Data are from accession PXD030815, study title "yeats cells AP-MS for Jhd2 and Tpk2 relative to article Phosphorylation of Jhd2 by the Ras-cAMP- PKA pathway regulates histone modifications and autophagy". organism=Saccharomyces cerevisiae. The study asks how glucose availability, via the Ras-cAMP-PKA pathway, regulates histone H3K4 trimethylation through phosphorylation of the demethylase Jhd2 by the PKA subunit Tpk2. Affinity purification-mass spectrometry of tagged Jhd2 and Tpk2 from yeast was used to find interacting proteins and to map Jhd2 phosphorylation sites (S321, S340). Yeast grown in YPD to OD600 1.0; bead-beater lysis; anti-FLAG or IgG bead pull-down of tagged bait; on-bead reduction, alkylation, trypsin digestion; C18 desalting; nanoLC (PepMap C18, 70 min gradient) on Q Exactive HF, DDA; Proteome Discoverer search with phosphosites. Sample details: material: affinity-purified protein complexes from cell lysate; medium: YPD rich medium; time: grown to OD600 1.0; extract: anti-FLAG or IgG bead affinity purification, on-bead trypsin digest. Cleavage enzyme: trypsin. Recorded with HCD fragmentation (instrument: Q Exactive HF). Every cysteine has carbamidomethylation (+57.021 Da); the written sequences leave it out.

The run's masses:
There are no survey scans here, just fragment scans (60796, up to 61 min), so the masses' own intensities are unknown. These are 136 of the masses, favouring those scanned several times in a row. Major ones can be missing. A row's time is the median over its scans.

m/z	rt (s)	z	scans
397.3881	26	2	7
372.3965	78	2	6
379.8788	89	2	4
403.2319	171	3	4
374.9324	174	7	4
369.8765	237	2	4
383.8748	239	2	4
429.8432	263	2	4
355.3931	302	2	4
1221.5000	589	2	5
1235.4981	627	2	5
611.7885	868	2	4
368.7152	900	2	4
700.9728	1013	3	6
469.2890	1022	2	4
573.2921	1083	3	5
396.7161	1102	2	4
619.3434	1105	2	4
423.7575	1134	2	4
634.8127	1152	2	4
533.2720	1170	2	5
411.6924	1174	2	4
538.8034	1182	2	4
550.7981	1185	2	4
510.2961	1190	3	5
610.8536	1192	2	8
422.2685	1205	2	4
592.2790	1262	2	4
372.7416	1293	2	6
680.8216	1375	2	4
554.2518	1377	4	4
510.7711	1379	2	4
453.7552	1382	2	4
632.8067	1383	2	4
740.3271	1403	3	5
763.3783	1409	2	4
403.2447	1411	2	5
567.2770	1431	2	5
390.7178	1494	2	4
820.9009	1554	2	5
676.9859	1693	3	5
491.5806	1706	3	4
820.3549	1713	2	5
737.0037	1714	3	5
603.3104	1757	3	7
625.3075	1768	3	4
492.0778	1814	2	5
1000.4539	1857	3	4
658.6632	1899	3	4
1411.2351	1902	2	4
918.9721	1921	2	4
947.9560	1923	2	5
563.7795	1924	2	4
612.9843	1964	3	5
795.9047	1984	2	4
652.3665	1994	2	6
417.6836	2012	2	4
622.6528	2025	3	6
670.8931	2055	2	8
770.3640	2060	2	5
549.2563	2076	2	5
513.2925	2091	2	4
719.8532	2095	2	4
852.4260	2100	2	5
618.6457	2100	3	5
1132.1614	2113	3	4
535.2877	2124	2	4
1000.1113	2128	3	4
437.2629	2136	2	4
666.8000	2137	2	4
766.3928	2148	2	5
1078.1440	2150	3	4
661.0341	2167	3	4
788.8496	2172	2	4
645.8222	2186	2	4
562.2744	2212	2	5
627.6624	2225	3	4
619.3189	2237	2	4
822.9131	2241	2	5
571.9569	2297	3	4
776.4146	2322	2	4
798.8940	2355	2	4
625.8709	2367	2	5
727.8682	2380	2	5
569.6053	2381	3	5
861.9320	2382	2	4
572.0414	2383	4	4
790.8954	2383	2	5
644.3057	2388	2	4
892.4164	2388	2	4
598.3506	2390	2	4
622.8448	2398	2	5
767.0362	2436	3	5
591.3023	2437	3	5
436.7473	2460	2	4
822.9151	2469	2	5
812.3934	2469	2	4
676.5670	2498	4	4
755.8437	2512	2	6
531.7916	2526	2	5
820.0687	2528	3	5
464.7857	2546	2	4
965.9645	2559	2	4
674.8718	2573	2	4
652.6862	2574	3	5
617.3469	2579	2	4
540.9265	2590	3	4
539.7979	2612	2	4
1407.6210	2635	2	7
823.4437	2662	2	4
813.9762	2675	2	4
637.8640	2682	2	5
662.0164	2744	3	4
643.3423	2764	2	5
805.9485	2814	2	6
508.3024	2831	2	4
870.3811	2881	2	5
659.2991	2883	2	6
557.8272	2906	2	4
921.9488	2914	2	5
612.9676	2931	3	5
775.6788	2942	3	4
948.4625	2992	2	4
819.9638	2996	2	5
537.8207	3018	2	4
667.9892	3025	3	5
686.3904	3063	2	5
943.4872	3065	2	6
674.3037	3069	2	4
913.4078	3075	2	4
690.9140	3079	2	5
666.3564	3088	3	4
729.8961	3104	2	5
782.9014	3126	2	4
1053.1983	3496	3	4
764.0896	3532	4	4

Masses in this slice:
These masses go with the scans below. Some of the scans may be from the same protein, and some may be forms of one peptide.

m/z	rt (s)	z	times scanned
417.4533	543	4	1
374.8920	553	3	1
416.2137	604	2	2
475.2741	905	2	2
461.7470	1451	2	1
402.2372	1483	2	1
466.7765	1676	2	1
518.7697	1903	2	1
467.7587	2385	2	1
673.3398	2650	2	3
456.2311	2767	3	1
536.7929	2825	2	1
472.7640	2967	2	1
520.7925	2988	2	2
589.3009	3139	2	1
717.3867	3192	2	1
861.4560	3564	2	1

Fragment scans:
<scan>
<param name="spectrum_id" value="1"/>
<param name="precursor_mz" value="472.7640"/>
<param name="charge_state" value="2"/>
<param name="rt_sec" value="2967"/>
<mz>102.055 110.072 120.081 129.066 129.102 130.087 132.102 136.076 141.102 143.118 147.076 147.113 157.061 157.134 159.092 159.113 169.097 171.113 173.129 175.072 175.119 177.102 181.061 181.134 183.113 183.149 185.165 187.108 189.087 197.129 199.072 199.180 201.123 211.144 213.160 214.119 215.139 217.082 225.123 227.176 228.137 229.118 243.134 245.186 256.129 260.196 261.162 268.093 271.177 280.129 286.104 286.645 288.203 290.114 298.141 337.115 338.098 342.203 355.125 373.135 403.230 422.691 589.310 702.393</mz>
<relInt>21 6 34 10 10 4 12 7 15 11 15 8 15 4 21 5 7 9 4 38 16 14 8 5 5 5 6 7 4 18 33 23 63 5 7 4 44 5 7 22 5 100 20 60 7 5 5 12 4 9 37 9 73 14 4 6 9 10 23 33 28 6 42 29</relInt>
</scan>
Fragment ions:
| m/z | ion |
|---|---|
| 175.119 | y(1)+ |
| 288.203 | y(2)+ |
| 403.230 | y(3)+ |
| 589.310 | y(4)+ |
| 702.393 | y(5)+ |
| 243.134 | b(2)+ |
| 271.177 | y(2)-NH3+ |
| 286.645 | y(4)-NH3++ |
| 225.123 | b(2)-H2O+ |
| 102.055 | a(1)+ |
| 215.139 | a(2)+ |
| 159.092 | imm W |
Proposed peptide: ELLWDLR
Confidence: near certain
Also possible: none found
Protein: Adenylosuccinate lyase (ADE13, Q05911)

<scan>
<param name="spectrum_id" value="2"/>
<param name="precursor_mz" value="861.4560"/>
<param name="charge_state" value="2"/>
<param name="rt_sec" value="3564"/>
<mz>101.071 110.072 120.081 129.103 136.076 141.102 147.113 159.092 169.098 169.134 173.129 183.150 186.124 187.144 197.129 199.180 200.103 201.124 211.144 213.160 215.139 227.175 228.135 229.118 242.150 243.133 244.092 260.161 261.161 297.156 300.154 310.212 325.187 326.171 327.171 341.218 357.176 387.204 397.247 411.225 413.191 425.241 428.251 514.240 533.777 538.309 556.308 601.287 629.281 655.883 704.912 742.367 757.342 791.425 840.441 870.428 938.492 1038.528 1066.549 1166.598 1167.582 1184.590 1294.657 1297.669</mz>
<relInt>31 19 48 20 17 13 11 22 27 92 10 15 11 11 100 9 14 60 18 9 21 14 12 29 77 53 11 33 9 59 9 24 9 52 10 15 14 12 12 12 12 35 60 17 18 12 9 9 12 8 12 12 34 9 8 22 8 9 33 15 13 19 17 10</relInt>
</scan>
Fragment ions:
| m/z | ion |
|---|---|
| 260.161 | y(2)+ |
| 428.251 | y(4)+ |
| 556.308 | y(5)+ |
| 840.441 | y(7)+ |
| 1184.590 | y(10)+ |
| 1297.669 | y(11)+ |
| 229.118 | b(2)+ |
| 326.171 | b(3)+ |
| 425.241 | b(4)+ |
| 1166.598 | b(10)+ |
| 1294.657 | b(11)+ |
| 242.150 | y(2)-H2O+ |
| 243.133 | y(2)-NH3+ |
| 411.225 | y(4)-NH3+ |
| 201.124 | a(2)+ |
| 397.247 | a(4)+ |
| 297.156 | internal-QPA |
| 310.212 | internal-LPV |
| 413.191 | internal-HFQ |
| 514.240 | internal-THFQ |
| 101.071 | imm Q |
| 110.072 | imm H |
| 120.081 | imm F |
| 159.092 | imm W |
Proposed peptide: DLPVLGWTHFQPAQL
Confidence: near certain
Also possible: none found
Protein: Adenylosuccinate lyase (ADE13, Q05911)

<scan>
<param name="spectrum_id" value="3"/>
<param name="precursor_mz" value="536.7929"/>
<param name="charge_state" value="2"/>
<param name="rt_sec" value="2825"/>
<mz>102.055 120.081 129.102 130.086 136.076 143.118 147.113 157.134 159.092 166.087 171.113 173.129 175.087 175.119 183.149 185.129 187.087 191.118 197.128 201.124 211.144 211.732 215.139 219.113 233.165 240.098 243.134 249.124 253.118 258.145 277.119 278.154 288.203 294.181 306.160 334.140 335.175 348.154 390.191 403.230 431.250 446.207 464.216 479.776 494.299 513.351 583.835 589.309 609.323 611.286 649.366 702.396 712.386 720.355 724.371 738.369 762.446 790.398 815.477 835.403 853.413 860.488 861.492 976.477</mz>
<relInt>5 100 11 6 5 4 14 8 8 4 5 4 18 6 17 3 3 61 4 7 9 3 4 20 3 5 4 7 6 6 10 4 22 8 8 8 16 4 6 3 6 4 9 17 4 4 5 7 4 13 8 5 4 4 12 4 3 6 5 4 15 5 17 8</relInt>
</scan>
Compared with scan 1, this peptide measures about 128.06 Da heavier. Recurring here: scan 1's y(1)+, y(2)+, y(3)+, y(4)+ and y(5)+.
Fragment ions:
| m/z | ion |
|---|---|
| 175.119 | y(1)+ |
| 288.203 | y(2)+ |
| 403.230 | y(3)+ |
| 589.309 | y(4)+ |
| 702.396 | y(5)+ |
| 815.477 | y(6)+ |
| 240.098 | b(2)-H2O+ |
| 102.055 | imm E |
| 159.092 | imm W |
Proposed peptide: QELLWDLR
Confidence: very likely
Also possible: none found
Protein: Adenylosuccinate lyase (ADE13, Q05911)

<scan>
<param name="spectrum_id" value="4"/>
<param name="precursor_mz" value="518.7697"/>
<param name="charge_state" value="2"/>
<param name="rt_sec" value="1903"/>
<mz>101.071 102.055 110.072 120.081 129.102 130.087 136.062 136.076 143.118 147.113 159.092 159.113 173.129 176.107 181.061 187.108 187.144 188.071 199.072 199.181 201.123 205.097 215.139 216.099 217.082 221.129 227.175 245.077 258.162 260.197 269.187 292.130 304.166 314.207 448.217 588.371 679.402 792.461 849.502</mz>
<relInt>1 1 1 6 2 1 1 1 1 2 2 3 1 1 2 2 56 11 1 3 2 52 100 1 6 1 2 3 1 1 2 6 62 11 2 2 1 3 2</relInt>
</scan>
Fragment ions:
| m/z | ion |
|---|---|
| 147.113 | y(1)+ |
| 260.197 | y(2)+ |
| 588.371 | y(5)+ |
| 792.461 | y(7)+ |
| 245.077 | b(2)+ |
| 129.102 | y(1)-H2O+ |
| 130.087 | y(1)-NH3+ |
| 217.082 | a(2)+ |
| 101.071 | imm Q |
| 102.055 | imm E |
| 120.081 | imm F |
Proposed peptide: DEGFSQILK
Confidence: very likely
Also possible: none found
Protein: Nucleolar complex protein 14 (NOP14, Q99207)

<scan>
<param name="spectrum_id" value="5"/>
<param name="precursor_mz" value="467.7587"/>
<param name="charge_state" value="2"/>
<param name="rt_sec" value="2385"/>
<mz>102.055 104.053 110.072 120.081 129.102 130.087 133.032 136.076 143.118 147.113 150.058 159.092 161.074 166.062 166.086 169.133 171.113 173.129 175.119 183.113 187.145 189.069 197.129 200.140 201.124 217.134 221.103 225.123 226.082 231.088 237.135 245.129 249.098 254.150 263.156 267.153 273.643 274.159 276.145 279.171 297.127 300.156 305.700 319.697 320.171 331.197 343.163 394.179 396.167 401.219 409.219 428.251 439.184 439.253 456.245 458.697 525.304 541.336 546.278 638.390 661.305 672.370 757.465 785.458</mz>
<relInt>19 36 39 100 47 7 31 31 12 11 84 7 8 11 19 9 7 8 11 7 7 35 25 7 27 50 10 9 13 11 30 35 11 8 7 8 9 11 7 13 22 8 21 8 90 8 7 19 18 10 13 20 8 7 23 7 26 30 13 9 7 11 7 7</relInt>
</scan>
Fragment ions:
| m/z | ion |
|---|---|
| 150.058 | y(1)+ |
| 297.127 | y(2)+ |
| 394.179 | y(3)+ |
| 428.251 | b(4)+ |
| 541.336 | b(5)+ |
| 638.390 | b(6)+ |
| 319.697 | b(6)++ |
| 785.458 | b(7)+ |
| 757.465 | a(7)+ |
| 300.156 | internal-GEL |
| 102.055 | imm E |
| 104.053 | imm M |
| 120.081 | imm F |
Proposed peptide: IKGELPFM
Confidence: very likely
Also possible: none found
Protein: Adenylosuccinate lyase (ADE13, Q05911)

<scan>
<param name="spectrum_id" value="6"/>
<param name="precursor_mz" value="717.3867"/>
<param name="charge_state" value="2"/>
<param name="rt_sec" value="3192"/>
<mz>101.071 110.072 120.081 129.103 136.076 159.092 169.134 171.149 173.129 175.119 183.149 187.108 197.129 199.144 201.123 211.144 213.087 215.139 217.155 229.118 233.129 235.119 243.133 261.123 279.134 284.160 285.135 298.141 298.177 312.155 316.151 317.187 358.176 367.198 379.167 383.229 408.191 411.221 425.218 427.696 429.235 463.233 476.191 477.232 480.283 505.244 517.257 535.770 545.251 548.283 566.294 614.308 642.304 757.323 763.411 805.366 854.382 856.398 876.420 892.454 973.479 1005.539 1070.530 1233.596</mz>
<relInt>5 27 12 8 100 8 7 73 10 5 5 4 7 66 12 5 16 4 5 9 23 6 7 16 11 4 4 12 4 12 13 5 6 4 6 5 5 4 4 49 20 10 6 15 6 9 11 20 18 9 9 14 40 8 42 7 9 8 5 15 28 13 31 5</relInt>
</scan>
Fragment ions:
| m/z | ion |
|---|---|
| 175.119 | y(1)+ |
| 763.411 | y(7)+ |
| 892.454 | y(8)+ |
| 1005.539 | y(9)+ |
| 229.118 | b(2)+ |
| 316.151 | b(3)+ |
| 429.235 | b(4)+ |
| 298.141 | b(3)-H2O+ |
| 411.221 | b(4)-H2O+ |
| 201.123 | a(2)+ |
| 120.081 | imm F |
Proposed peptide: LDSLLEPSTFVGR
Confidence: near certain
Also possible: none found
Protein: Adenylosuccinate lyase (ADE13, Q05911)

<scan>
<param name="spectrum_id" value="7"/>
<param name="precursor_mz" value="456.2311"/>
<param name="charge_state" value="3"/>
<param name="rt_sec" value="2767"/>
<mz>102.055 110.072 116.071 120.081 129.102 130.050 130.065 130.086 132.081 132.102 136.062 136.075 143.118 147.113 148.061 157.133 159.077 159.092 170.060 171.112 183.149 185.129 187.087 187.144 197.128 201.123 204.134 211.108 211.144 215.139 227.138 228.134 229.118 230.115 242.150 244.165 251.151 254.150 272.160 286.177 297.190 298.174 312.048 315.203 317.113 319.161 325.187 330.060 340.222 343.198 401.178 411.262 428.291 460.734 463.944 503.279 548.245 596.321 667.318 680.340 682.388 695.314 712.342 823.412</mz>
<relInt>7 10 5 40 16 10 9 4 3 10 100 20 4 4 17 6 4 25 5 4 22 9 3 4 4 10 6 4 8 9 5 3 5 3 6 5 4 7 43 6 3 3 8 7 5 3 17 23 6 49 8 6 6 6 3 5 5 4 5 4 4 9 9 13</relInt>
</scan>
Fragment ions:
| m/z | ion |
|---|---|
| 148.061 | y(1)+ |
| 401.178 | b(3)+ |
| 548.245 | b(4)+ |
| 695.314 | b(5)+ |
| 823.412 | b(6)+ |
| 460.734 | b(7)++ |
| 130.050 | y(1)-H2O+ |
| 667.318 | a(5)+ |
| 102.055 | imm E |
| 120.081 | imm F |
| 159.092 | imm W |
Proposed peptide: RDEFFKPIWE
Confidence: very likely
Also possible: none found
Protein: Adenylosuccinate lyase (ADE13, Q05911)

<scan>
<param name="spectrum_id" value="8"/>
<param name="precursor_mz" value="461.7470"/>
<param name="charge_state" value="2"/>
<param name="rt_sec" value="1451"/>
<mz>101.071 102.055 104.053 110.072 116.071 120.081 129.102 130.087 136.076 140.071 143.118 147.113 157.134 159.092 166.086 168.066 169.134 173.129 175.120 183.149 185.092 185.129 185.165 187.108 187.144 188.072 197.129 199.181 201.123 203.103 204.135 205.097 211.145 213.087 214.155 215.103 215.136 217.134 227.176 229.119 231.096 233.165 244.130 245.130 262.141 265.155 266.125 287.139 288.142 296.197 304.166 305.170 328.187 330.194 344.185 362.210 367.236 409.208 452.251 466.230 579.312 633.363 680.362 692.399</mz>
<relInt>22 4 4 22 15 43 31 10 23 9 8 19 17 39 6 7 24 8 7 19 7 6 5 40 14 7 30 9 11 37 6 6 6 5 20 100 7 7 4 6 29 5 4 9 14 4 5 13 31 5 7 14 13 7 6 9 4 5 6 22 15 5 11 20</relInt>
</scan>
Fragment ions:
| m/z | ion |
|---|---|
| 147.113 | y(1)+ |
| 262.141 | y(2)+ |
| 409.208 | y(3)+ |
| 466.230 | y(4)+ |
| 579.312 | y(5)+ |
| 692.399 | y(6)+ |
| 231.096 | b(2)+ |
| 344.185 | b(3)+ |
| 129.102 | y(1)-H2O+ |
| 130.087 | y(1)-NH3+ |
| 244.130 | y(2)-H2O+ |
| 213.087 | b(2)-H2O+ |
| 203.103 | a(2)+ |
| 102.055 | imm E |
| 120.081 | imm F |
Proposed peptide: TELLGFDK
Confidence: near certain
Also possible: none found
Protein: Adenylosuccinate lyase (ADE13, Q05911)

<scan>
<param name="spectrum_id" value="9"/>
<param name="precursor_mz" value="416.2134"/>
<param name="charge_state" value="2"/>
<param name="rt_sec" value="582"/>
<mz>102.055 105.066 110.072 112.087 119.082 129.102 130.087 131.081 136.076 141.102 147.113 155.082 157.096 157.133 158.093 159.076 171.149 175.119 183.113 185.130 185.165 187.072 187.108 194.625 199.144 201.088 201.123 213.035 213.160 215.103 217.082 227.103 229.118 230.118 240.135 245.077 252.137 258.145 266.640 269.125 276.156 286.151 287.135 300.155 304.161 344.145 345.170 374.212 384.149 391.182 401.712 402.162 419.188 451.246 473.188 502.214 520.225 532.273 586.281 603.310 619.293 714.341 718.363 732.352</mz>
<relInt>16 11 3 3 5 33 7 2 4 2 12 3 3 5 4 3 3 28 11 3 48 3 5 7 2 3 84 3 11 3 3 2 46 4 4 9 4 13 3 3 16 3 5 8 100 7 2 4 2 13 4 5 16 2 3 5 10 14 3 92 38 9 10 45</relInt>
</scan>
Fragment ions:
| m/z | ion |
|---|---|
| 175.119 | y(1)+ |
| 304.161 | y(2)+ |
| 419.188 | y(3)+ |
| 532.273 | y(4)+ |
| 266.640 | y(4)++ |
| 603.310 | y(5)+ |
| 732.352 | y(6)+ |
| 229.118 | b(2)+ |
| 300.155 | b(3)+ |
| 158.093 | y(1)-NH3+ |
| 286.151 | y(2)-H2O+ |
| 287.135 | y(2)-NH3+ |
| 402.162 | y(3)-NH3+ |
| 586.281 | y(5)-NH3+ |
| 714.341 | y(6)-H2O+ |
| 201.123 | a(2)+ |
| 157.133 | internal-AL-CO |
| 185.130 | internal-AL |
| 201.088 | internal-EA |
| 217.082 | internal-DE-CO |
| 245.077 | internal-DE |
| 102.055 | imm E |
| 112.087 | imm R-NH3 |
Proposed peptide: VEALDER
Confidence: near certain
Also possible: none found
Protein: Adenylosuccinate lyase (ADE13, Q05911)

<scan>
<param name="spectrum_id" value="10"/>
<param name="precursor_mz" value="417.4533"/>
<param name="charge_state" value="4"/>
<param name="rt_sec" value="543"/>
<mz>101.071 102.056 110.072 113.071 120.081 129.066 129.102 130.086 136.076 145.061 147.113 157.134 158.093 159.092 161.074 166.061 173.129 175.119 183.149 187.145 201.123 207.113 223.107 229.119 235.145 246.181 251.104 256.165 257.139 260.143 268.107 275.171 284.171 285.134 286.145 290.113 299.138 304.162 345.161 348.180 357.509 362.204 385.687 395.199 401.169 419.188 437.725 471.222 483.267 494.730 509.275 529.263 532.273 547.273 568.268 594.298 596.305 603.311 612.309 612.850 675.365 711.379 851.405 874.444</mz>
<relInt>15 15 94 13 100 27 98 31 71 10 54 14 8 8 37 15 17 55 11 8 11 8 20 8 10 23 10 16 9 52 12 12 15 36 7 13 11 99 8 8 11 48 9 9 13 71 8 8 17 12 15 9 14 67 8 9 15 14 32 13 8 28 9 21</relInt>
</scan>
Compared with scan 9, this peptide measures about 835.37 Da heavier. Recurring here: scan 9's y(1)+, y(2)+, y(3)+, y(4)+ and y(5)+.
Fragment ions:
| m/z | ion |
|---|---|
| 175.119 | y(1)+ |
| 304.162 | y(2)+ |
| 419.188 | y(3)+ |
| 532.273 | y(4)+ |
| 603.311 | y(5)+ |
| 285.134 | b(2)+ |
| 568.268 | b(10)++ |
| 158.093 | y(1)-NH3+ |
| 529.263 | y(9)-NH3++ |
| 257.139 | a(2)+ |
| 102.056 | imm E |
| 110.072 | imm H |
| 120.081 | imm F |
Proposed peptide: FHGNHDKVEALDER
Confidence: very likely
Also possible: none found
Protein: Adenylosuccinate lyase (ADE13, Q05911)

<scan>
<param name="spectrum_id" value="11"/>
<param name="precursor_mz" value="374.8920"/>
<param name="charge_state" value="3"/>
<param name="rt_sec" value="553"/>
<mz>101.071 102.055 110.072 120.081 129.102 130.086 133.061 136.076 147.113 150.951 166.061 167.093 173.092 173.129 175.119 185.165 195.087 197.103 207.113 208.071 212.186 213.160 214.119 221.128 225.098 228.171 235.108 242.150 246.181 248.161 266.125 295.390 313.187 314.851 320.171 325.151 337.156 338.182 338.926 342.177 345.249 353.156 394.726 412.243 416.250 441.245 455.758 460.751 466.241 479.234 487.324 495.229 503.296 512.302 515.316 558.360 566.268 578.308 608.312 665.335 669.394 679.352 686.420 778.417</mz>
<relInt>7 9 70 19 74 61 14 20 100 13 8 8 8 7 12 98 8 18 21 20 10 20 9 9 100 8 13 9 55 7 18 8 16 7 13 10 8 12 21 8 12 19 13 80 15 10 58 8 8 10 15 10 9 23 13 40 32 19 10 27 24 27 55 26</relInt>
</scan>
Fragment ions:
| m/z | ion |
|---|---|
| 147.113 | y(1)+ |
| 246.181 | y(2)+ |
| 345.249 | y(3)+ |
| 173.129 | y(3)++ |
| 487.324 | y(5)+ |
| 558.360 | y(6)+ |
| 686.420 | y(7)+ |
| 412.243 | y(8)++ |
| 455.758 | y(9)++ |
| 512.302 | y(10)++ |
| 213.160 | b(2)+ |
| 778.417 | b(8)+ |
| 129.102 | y(1)-H2O+ |
| 130.086 | y(1)-NH3+ |
| 228.171 | y(2)-H2O+ |
| 669.394 | y(7)-NH3+ |
| 503.296 | y(10)-H2O++ |
| 185.165 | a(2)+ |
| 197.103 | internal-SH-CO |
| 214.119 | internal-AAA |
| 225.098 | internal-SH |
| 242.150 | internal-AAV |
| 266.125 | internal-HQ |
| 313.187 | internal-AAAV |
| 320.171 | internal-LSH-H2O |
| 338.182 | internal-LSH |
| 342.177 | internal-QAAA |
| 353.156 | internal-SHQ |
| 466.241 | internal-LSHQ |
| 101.071 | imm Q |
| 110.072 | imm H |
Proposed peptide: VLSHQAAAVVK
Confidence: near certain
Also possible: none found
Protein: Adenylosuccinate lyase (ADE13, Q05911)

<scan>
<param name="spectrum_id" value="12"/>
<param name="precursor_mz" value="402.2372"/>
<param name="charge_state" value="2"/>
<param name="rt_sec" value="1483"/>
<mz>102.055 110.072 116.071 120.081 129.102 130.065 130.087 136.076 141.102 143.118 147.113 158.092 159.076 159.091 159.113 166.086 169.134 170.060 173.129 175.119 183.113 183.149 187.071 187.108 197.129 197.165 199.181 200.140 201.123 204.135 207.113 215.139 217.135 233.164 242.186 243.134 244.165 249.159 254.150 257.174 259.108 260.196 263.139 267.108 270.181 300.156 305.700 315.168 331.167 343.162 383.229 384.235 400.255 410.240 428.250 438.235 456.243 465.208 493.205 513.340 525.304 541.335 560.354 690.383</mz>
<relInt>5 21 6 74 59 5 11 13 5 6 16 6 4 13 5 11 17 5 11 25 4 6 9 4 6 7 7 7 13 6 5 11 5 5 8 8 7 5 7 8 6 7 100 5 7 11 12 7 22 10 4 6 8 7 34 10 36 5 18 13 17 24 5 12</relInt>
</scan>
Relative to scan 5, this peptide measures about 131.04 Da lighter. Recurring here: scan 5's b(4)+ and b(5)+. Moved by the same mass: that scan's y(2)+ to 166.086 (y(1)+ here), y(3)+ to 263.139 (y(2)+ here).
Fragment ions:
| m/z | ion |
|---|---|
| 166.086 | y(1)+ |
| 263.139 | y(2)+ |
| 690.383 | y(6)+ |
| 242.186 | b(2)+ |
| 428.250 | b(4)+ |
| 541.335 | b(5)+ |
| 410.240 | b(4)-H2O+ |
| 400.255 | a(4)+ |
| 513.340 | a(5)+ |
| 300.156 | internal-GEL |
| 315.168 | internal-KGE |
| 102.055 | imm E |
| 120.081 | imm F |
Proposed peptide: IKGELPF
Confidence: very likely
Also possible: none found
Protein: Adenylosuccinate lyase (ADE13, Q05911)

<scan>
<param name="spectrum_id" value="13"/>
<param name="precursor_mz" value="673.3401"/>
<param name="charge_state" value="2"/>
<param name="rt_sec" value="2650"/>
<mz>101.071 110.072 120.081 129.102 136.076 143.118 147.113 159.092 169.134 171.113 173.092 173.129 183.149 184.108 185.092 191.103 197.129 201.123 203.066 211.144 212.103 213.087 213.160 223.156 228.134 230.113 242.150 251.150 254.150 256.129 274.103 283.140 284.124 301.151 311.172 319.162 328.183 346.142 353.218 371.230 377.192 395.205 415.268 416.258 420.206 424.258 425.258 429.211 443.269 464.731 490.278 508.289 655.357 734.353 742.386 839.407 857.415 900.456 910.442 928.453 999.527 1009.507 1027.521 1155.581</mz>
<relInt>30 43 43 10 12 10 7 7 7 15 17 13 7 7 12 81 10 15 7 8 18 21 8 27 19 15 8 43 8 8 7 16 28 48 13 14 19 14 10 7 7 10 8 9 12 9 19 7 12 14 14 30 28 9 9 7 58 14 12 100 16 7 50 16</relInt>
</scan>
Fragment ions:
| m/z | ion |
|---|---|
| 191.103 | y(2)+ |
| 319.162 | y(3)+ |
| 251.150 | b(2)+ |
| 395.205 | b(4)+ |
| 508.289 | b(5)+ |
| 655.357 | b(6)+ |
| 328.183 | b(6)++ |
| 742.386 | b(7)+ |
| 857.415 | b(8)+ |
| 429.211 | b(8)++ |
| 928.453 | b(9)+ |
| 464.731 | b(9)++ |
| 1027.521 | b(10)+ |
| 1155.581 | b(11)+ |
| 173.092 | y(2)-H2O+ |
| 301.151 | y(3)-H2O+ |
| 377.192 | b(4)-H2O+ |
| 490.278 | b(5)-H2O+ |
| 839.407 | b(8)-H2O+ |
| 420.206 | b(8)-H2O++ |
| 910.442 | b(9)-H2O+ |
| 1009.507 | b(10)-H2O+ |
| 223.156 | a(2)+ |
| 900.456 | a(9)+ |
| 999.527 | a(10)+ |
| 143.118 | internal-LG-CO |
| 171.113 | internal-LG |
| 173.129 | internal-SL-CO |
| 201.123 | internal-SL |
| 203.066 | internal-SD |
| 212.103 | internal-QT-H2O |
| 228.134 | internal-VQ |
| 230.113 | internal-QT |
| 274.103 | internal-SDA |
| 371.230 | internal-LGSL |
| 101.071 | imm Q |
| 110.072 | imm H |
| 120.081 | imm F |
Proposed peptide: HLGSLFSDAVQTA
Confidence: near certain
Also possible: none found
Protein: Adenylosuccinate lyase (ADE13, Q05911)

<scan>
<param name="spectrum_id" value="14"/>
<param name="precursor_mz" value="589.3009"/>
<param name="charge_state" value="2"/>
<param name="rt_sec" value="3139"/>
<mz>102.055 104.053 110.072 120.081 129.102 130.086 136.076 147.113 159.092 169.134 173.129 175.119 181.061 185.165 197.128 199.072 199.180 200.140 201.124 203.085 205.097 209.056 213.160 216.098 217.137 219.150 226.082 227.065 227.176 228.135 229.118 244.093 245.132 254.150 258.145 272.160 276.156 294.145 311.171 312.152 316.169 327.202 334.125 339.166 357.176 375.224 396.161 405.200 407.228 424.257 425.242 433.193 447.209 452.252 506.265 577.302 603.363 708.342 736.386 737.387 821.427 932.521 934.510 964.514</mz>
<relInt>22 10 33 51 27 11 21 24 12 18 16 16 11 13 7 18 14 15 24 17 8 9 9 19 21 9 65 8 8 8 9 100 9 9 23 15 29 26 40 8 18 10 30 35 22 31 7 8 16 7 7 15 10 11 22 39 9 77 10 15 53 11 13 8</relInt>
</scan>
Fragment ions:
| m/z | ion |
|---|---|
| 147.113 | y(1)+ |
| 276.156 | y(2)+ |
| 375.224 | y(3)+ |
| 506.265 | y(4)+ |
| 577.302 | y(5)+ |
| 708.342 | y(6)+ |
| 821.427 | y(7)+ |
| 934.510 | y(8)+ |
| 244.093 | b(2)+ |
| 357.176 | b(3)+ |
| 129.102 | y(1)-H2O+ |
| 130.086 | y(1)-NH3+ |
| 258.145 | y(2)-H2O+ |
| 226.082 | b(2)-H2O+ |
| 227.065 | b(2)-NH3+ |
| 339.166 | b(3)-H2O+ |
| 452.252 | b(4)-H2O+ |
| 102.055 | a(1)+ |
| 216.098 | a(2)+ |
| 199.180 | internal-II-CO |
| 200.140 | internal-NI-CO |
| 201.124 | internal-VE-CO |
| 203.085 | internal-MA |
| 217.137 | internal-IM-CO |
| 227.176 | internal-II |
| 228.135 | internal-NI |
| 229.118 | internal-VE |
| 245.132 | internal-IM |
| 316.169 | internal-IMA |
| 334.125 | internal-MAM |
| 433.193 | internal-MAMV |
| 447.209 | internal-IMAM |
| 104.053 | imm M |
Proposed peptide: ENIIMAMVEK
Confidence: near certain
Also possible: none found
Protein: Adenylosuccinate lyase (ADE13, Q05911)

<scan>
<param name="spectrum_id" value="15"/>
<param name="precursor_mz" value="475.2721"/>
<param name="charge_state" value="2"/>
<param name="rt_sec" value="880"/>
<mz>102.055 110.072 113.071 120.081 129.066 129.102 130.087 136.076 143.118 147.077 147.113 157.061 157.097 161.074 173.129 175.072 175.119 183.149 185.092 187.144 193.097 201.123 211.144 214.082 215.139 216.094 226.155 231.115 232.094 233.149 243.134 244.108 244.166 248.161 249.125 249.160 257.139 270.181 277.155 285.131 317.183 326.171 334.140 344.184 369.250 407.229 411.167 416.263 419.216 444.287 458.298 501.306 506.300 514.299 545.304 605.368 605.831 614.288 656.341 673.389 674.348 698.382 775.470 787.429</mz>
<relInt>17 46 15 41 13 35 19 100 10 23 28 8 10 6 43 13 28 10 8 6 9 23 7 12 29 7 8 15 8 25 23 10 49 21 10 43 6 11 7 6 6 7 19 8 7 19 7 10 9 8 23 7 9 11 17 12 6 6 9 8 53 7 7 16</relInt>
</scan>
Fragment ions:
| m/z | ion |
|---|---|
| 147.113 | y(1)+ |
| 244.166 | y(2)+ |
| 407.229 | y(3)+ |
| 506.300 | y(4)+ |
| 605.368 | y(5)+ |
| 775.470 | y(7)+ |
| 175.072 | b(2)+ |
| 232.094 | b(3)+ |
| 129.102 | y(1)-H2O+ |
| 130.087 | y(1)-NH3+ |
| 226.155 | y(2)-H2O+ |
| 157.061 | b(2)-H2O+ |
| 214.082 | b(3)-H2O+ |
| 147.077 | a(2)+ |
| 270.181 | internal-GLV |
| 369.250 | internal-GLVV |
| 136.076 | imm Y |
Proposed peptide: SSGLVVYPK
Confidence: near certain
Also possible: none found
Protein: Adenylosuccinate lyase (ADE13, Q05911)

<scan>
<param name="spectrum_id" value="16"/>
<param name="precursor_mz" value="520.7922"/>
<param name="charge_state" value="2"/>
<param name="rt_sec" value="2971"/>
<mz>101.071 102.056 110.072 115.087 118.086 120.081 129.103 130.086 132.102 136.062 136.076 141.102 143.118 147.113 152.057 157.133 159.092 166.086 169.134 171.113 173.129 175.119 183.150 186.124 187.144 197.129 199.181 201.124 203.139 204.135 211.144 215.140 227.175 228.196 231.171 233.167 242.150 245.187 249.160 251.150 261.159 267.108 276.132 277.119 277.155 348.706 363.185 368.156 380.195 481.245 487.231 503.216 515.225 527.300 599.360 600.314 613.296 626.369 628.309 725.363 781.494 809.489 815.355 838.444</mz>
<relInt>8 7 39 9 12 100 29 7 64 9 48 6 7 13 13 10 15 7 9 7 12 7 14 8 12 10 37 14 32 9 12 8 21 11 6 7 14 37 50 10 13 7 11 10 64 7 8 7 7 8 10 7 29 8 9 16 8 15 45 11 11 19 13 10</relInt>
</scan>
Fragment ions:
| m/z | ion |
|---|---|
| 132.102 | y(1)+ |
| 203.139 | y(2)+ |
| 515.225 | b(4)+ |
| 628.309 | b(5)+ |
| 725.363 | b(6)+ |
| 363.185 | b(6)++ |
| 838.444 | b(7)+ |
| 487.231 | a(4)+ |
| 600.314 | a(5)+ |
| 368.156 | internal-TEH |
| 380.195 | internal-EHI |
| 481.245 | internal-TEHI |
| 102.056 | imm E |
| 110.072 | imm H |
| 120.081 | imm F |
Proposed peptide: FTEHIPLAL
Confidence: near certain
Also possible: none found
Protein: Nucleolar complex protein 14 (NOP14, Q99207)

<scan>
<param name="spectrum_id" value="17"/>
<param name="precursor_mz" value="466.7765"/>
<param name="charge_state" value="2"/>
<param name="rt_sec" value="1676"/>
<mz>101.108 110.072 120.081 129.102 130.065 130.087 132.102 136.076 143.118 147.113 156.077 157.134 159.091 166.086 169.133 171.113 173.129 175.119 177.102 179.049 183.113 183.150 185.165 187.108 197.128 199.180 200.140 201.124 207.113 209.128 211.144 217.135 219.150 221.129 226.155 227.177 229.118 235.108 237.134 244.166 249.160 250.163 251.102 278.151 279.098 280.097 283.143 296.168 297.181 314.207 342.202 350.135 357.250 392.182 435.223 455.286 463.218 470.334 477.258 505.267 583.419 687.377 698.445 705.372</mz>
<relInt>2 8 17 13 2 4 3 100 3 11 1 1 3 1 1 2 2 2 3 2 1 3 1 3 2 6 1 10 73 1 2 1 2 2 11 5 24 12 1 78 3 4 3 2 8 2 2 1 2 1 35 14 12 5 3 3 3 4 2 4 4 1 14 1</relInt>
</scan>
Fragment ions:
| m/z | ion |
|---|---|
| 147.113 | y(1)+ |
| 244.166 | y(2)+ |
| 357.250 | y(3)+ |
| 470.334 | y(4)+ |
| 583.419 | y(5)+ |
| 698.445 | y(6)+ |
| 235.108 | b(2)+ |
| 350.135 | b(3)+ |
| 463.218 | b(4)+ |
| 129.102 | y(1)-H2O+ |
| 130.087 | y(1)-NH3+ |
| 226.155 | y(2)-H2O+ |
| 207.113 | a(2)+ |
| 435.223 | a(4)+ |
| 183.150 | internal-IP-CO |
| 199.180 | internal-II-CO |
| 201.124 | internal-DI-CO |
| 211.144 | internal-IP |
| 227.177 | internal-II |
| 229.118 | internal-DI |
| 251.102 | internal-YD-CO |
| 279.098 | internal-YD |
| 342.202 | internal-DII |
| 392.182 | internal-YDI |
| 455.286 | internal-DIII |
| 505.267 | internal-YDII |
| 101.108 | imm K |
| 136.076 | imm Y |
Proposed peptide: AYDIIIPK
Confidence: near certain
Also possible: none found
Protein: Adenylosuccinate lyase (ADE13, Q05911)

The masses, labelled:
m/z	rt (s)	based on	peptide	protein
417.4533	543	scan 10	FHGNHDKVEALDER	ADE13
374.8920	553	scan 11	VLSHQAAAVVK	ADE13
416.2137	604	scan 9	VEALDER	ADE13
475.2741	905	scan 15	SSGLVVYPK	ADE13
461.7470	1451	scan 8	TELLGFDK	ADE13
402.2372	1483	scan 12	IKGELPF	ADE13
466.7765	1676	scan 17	AYDIIIPK	ADE13
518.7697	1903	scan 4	DEGFSQILK	NOP14
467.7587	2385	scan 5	IKGELPFM	ADE13
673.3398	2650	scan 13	HLGSLFSDAVQTA	ADE13
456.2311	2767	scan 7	RDEFFKPIWE	ADE13
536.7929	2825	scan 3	QELLWDLR	ADE13
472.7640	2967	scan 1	ELLWDLR	ADE13
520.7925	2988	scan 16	FTEHIPLAL	NOP14
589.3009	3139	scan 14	ENIIMAMVEK	ADE13
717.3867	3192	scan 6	LDSLLEPSTFVGR	ADE13
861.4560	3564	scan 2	DLPVLGWTHFQPAQL	ADE13

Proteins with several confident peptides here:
- Scans 1, 2, 3, 5, 6, 7, 8, 9, 10, 11, 12, 13, 14, 15 and 17: 15 peptides of Adenylosuccinate lyase (ADE13, Q05911). These scans cover residues 124-131, 148-162, 174-181, 209-222, 224-231, 307-319, 356-364, 370-377, 380-389, 402-412, 426-435 and 437-449 of its 482 residues.
- Scans 4 and 16: 2 peptides of Nucleolar complex protein 14 (NOP14, Q99207). These scans cover residues 364-372 and 694-702 of its 810 residues.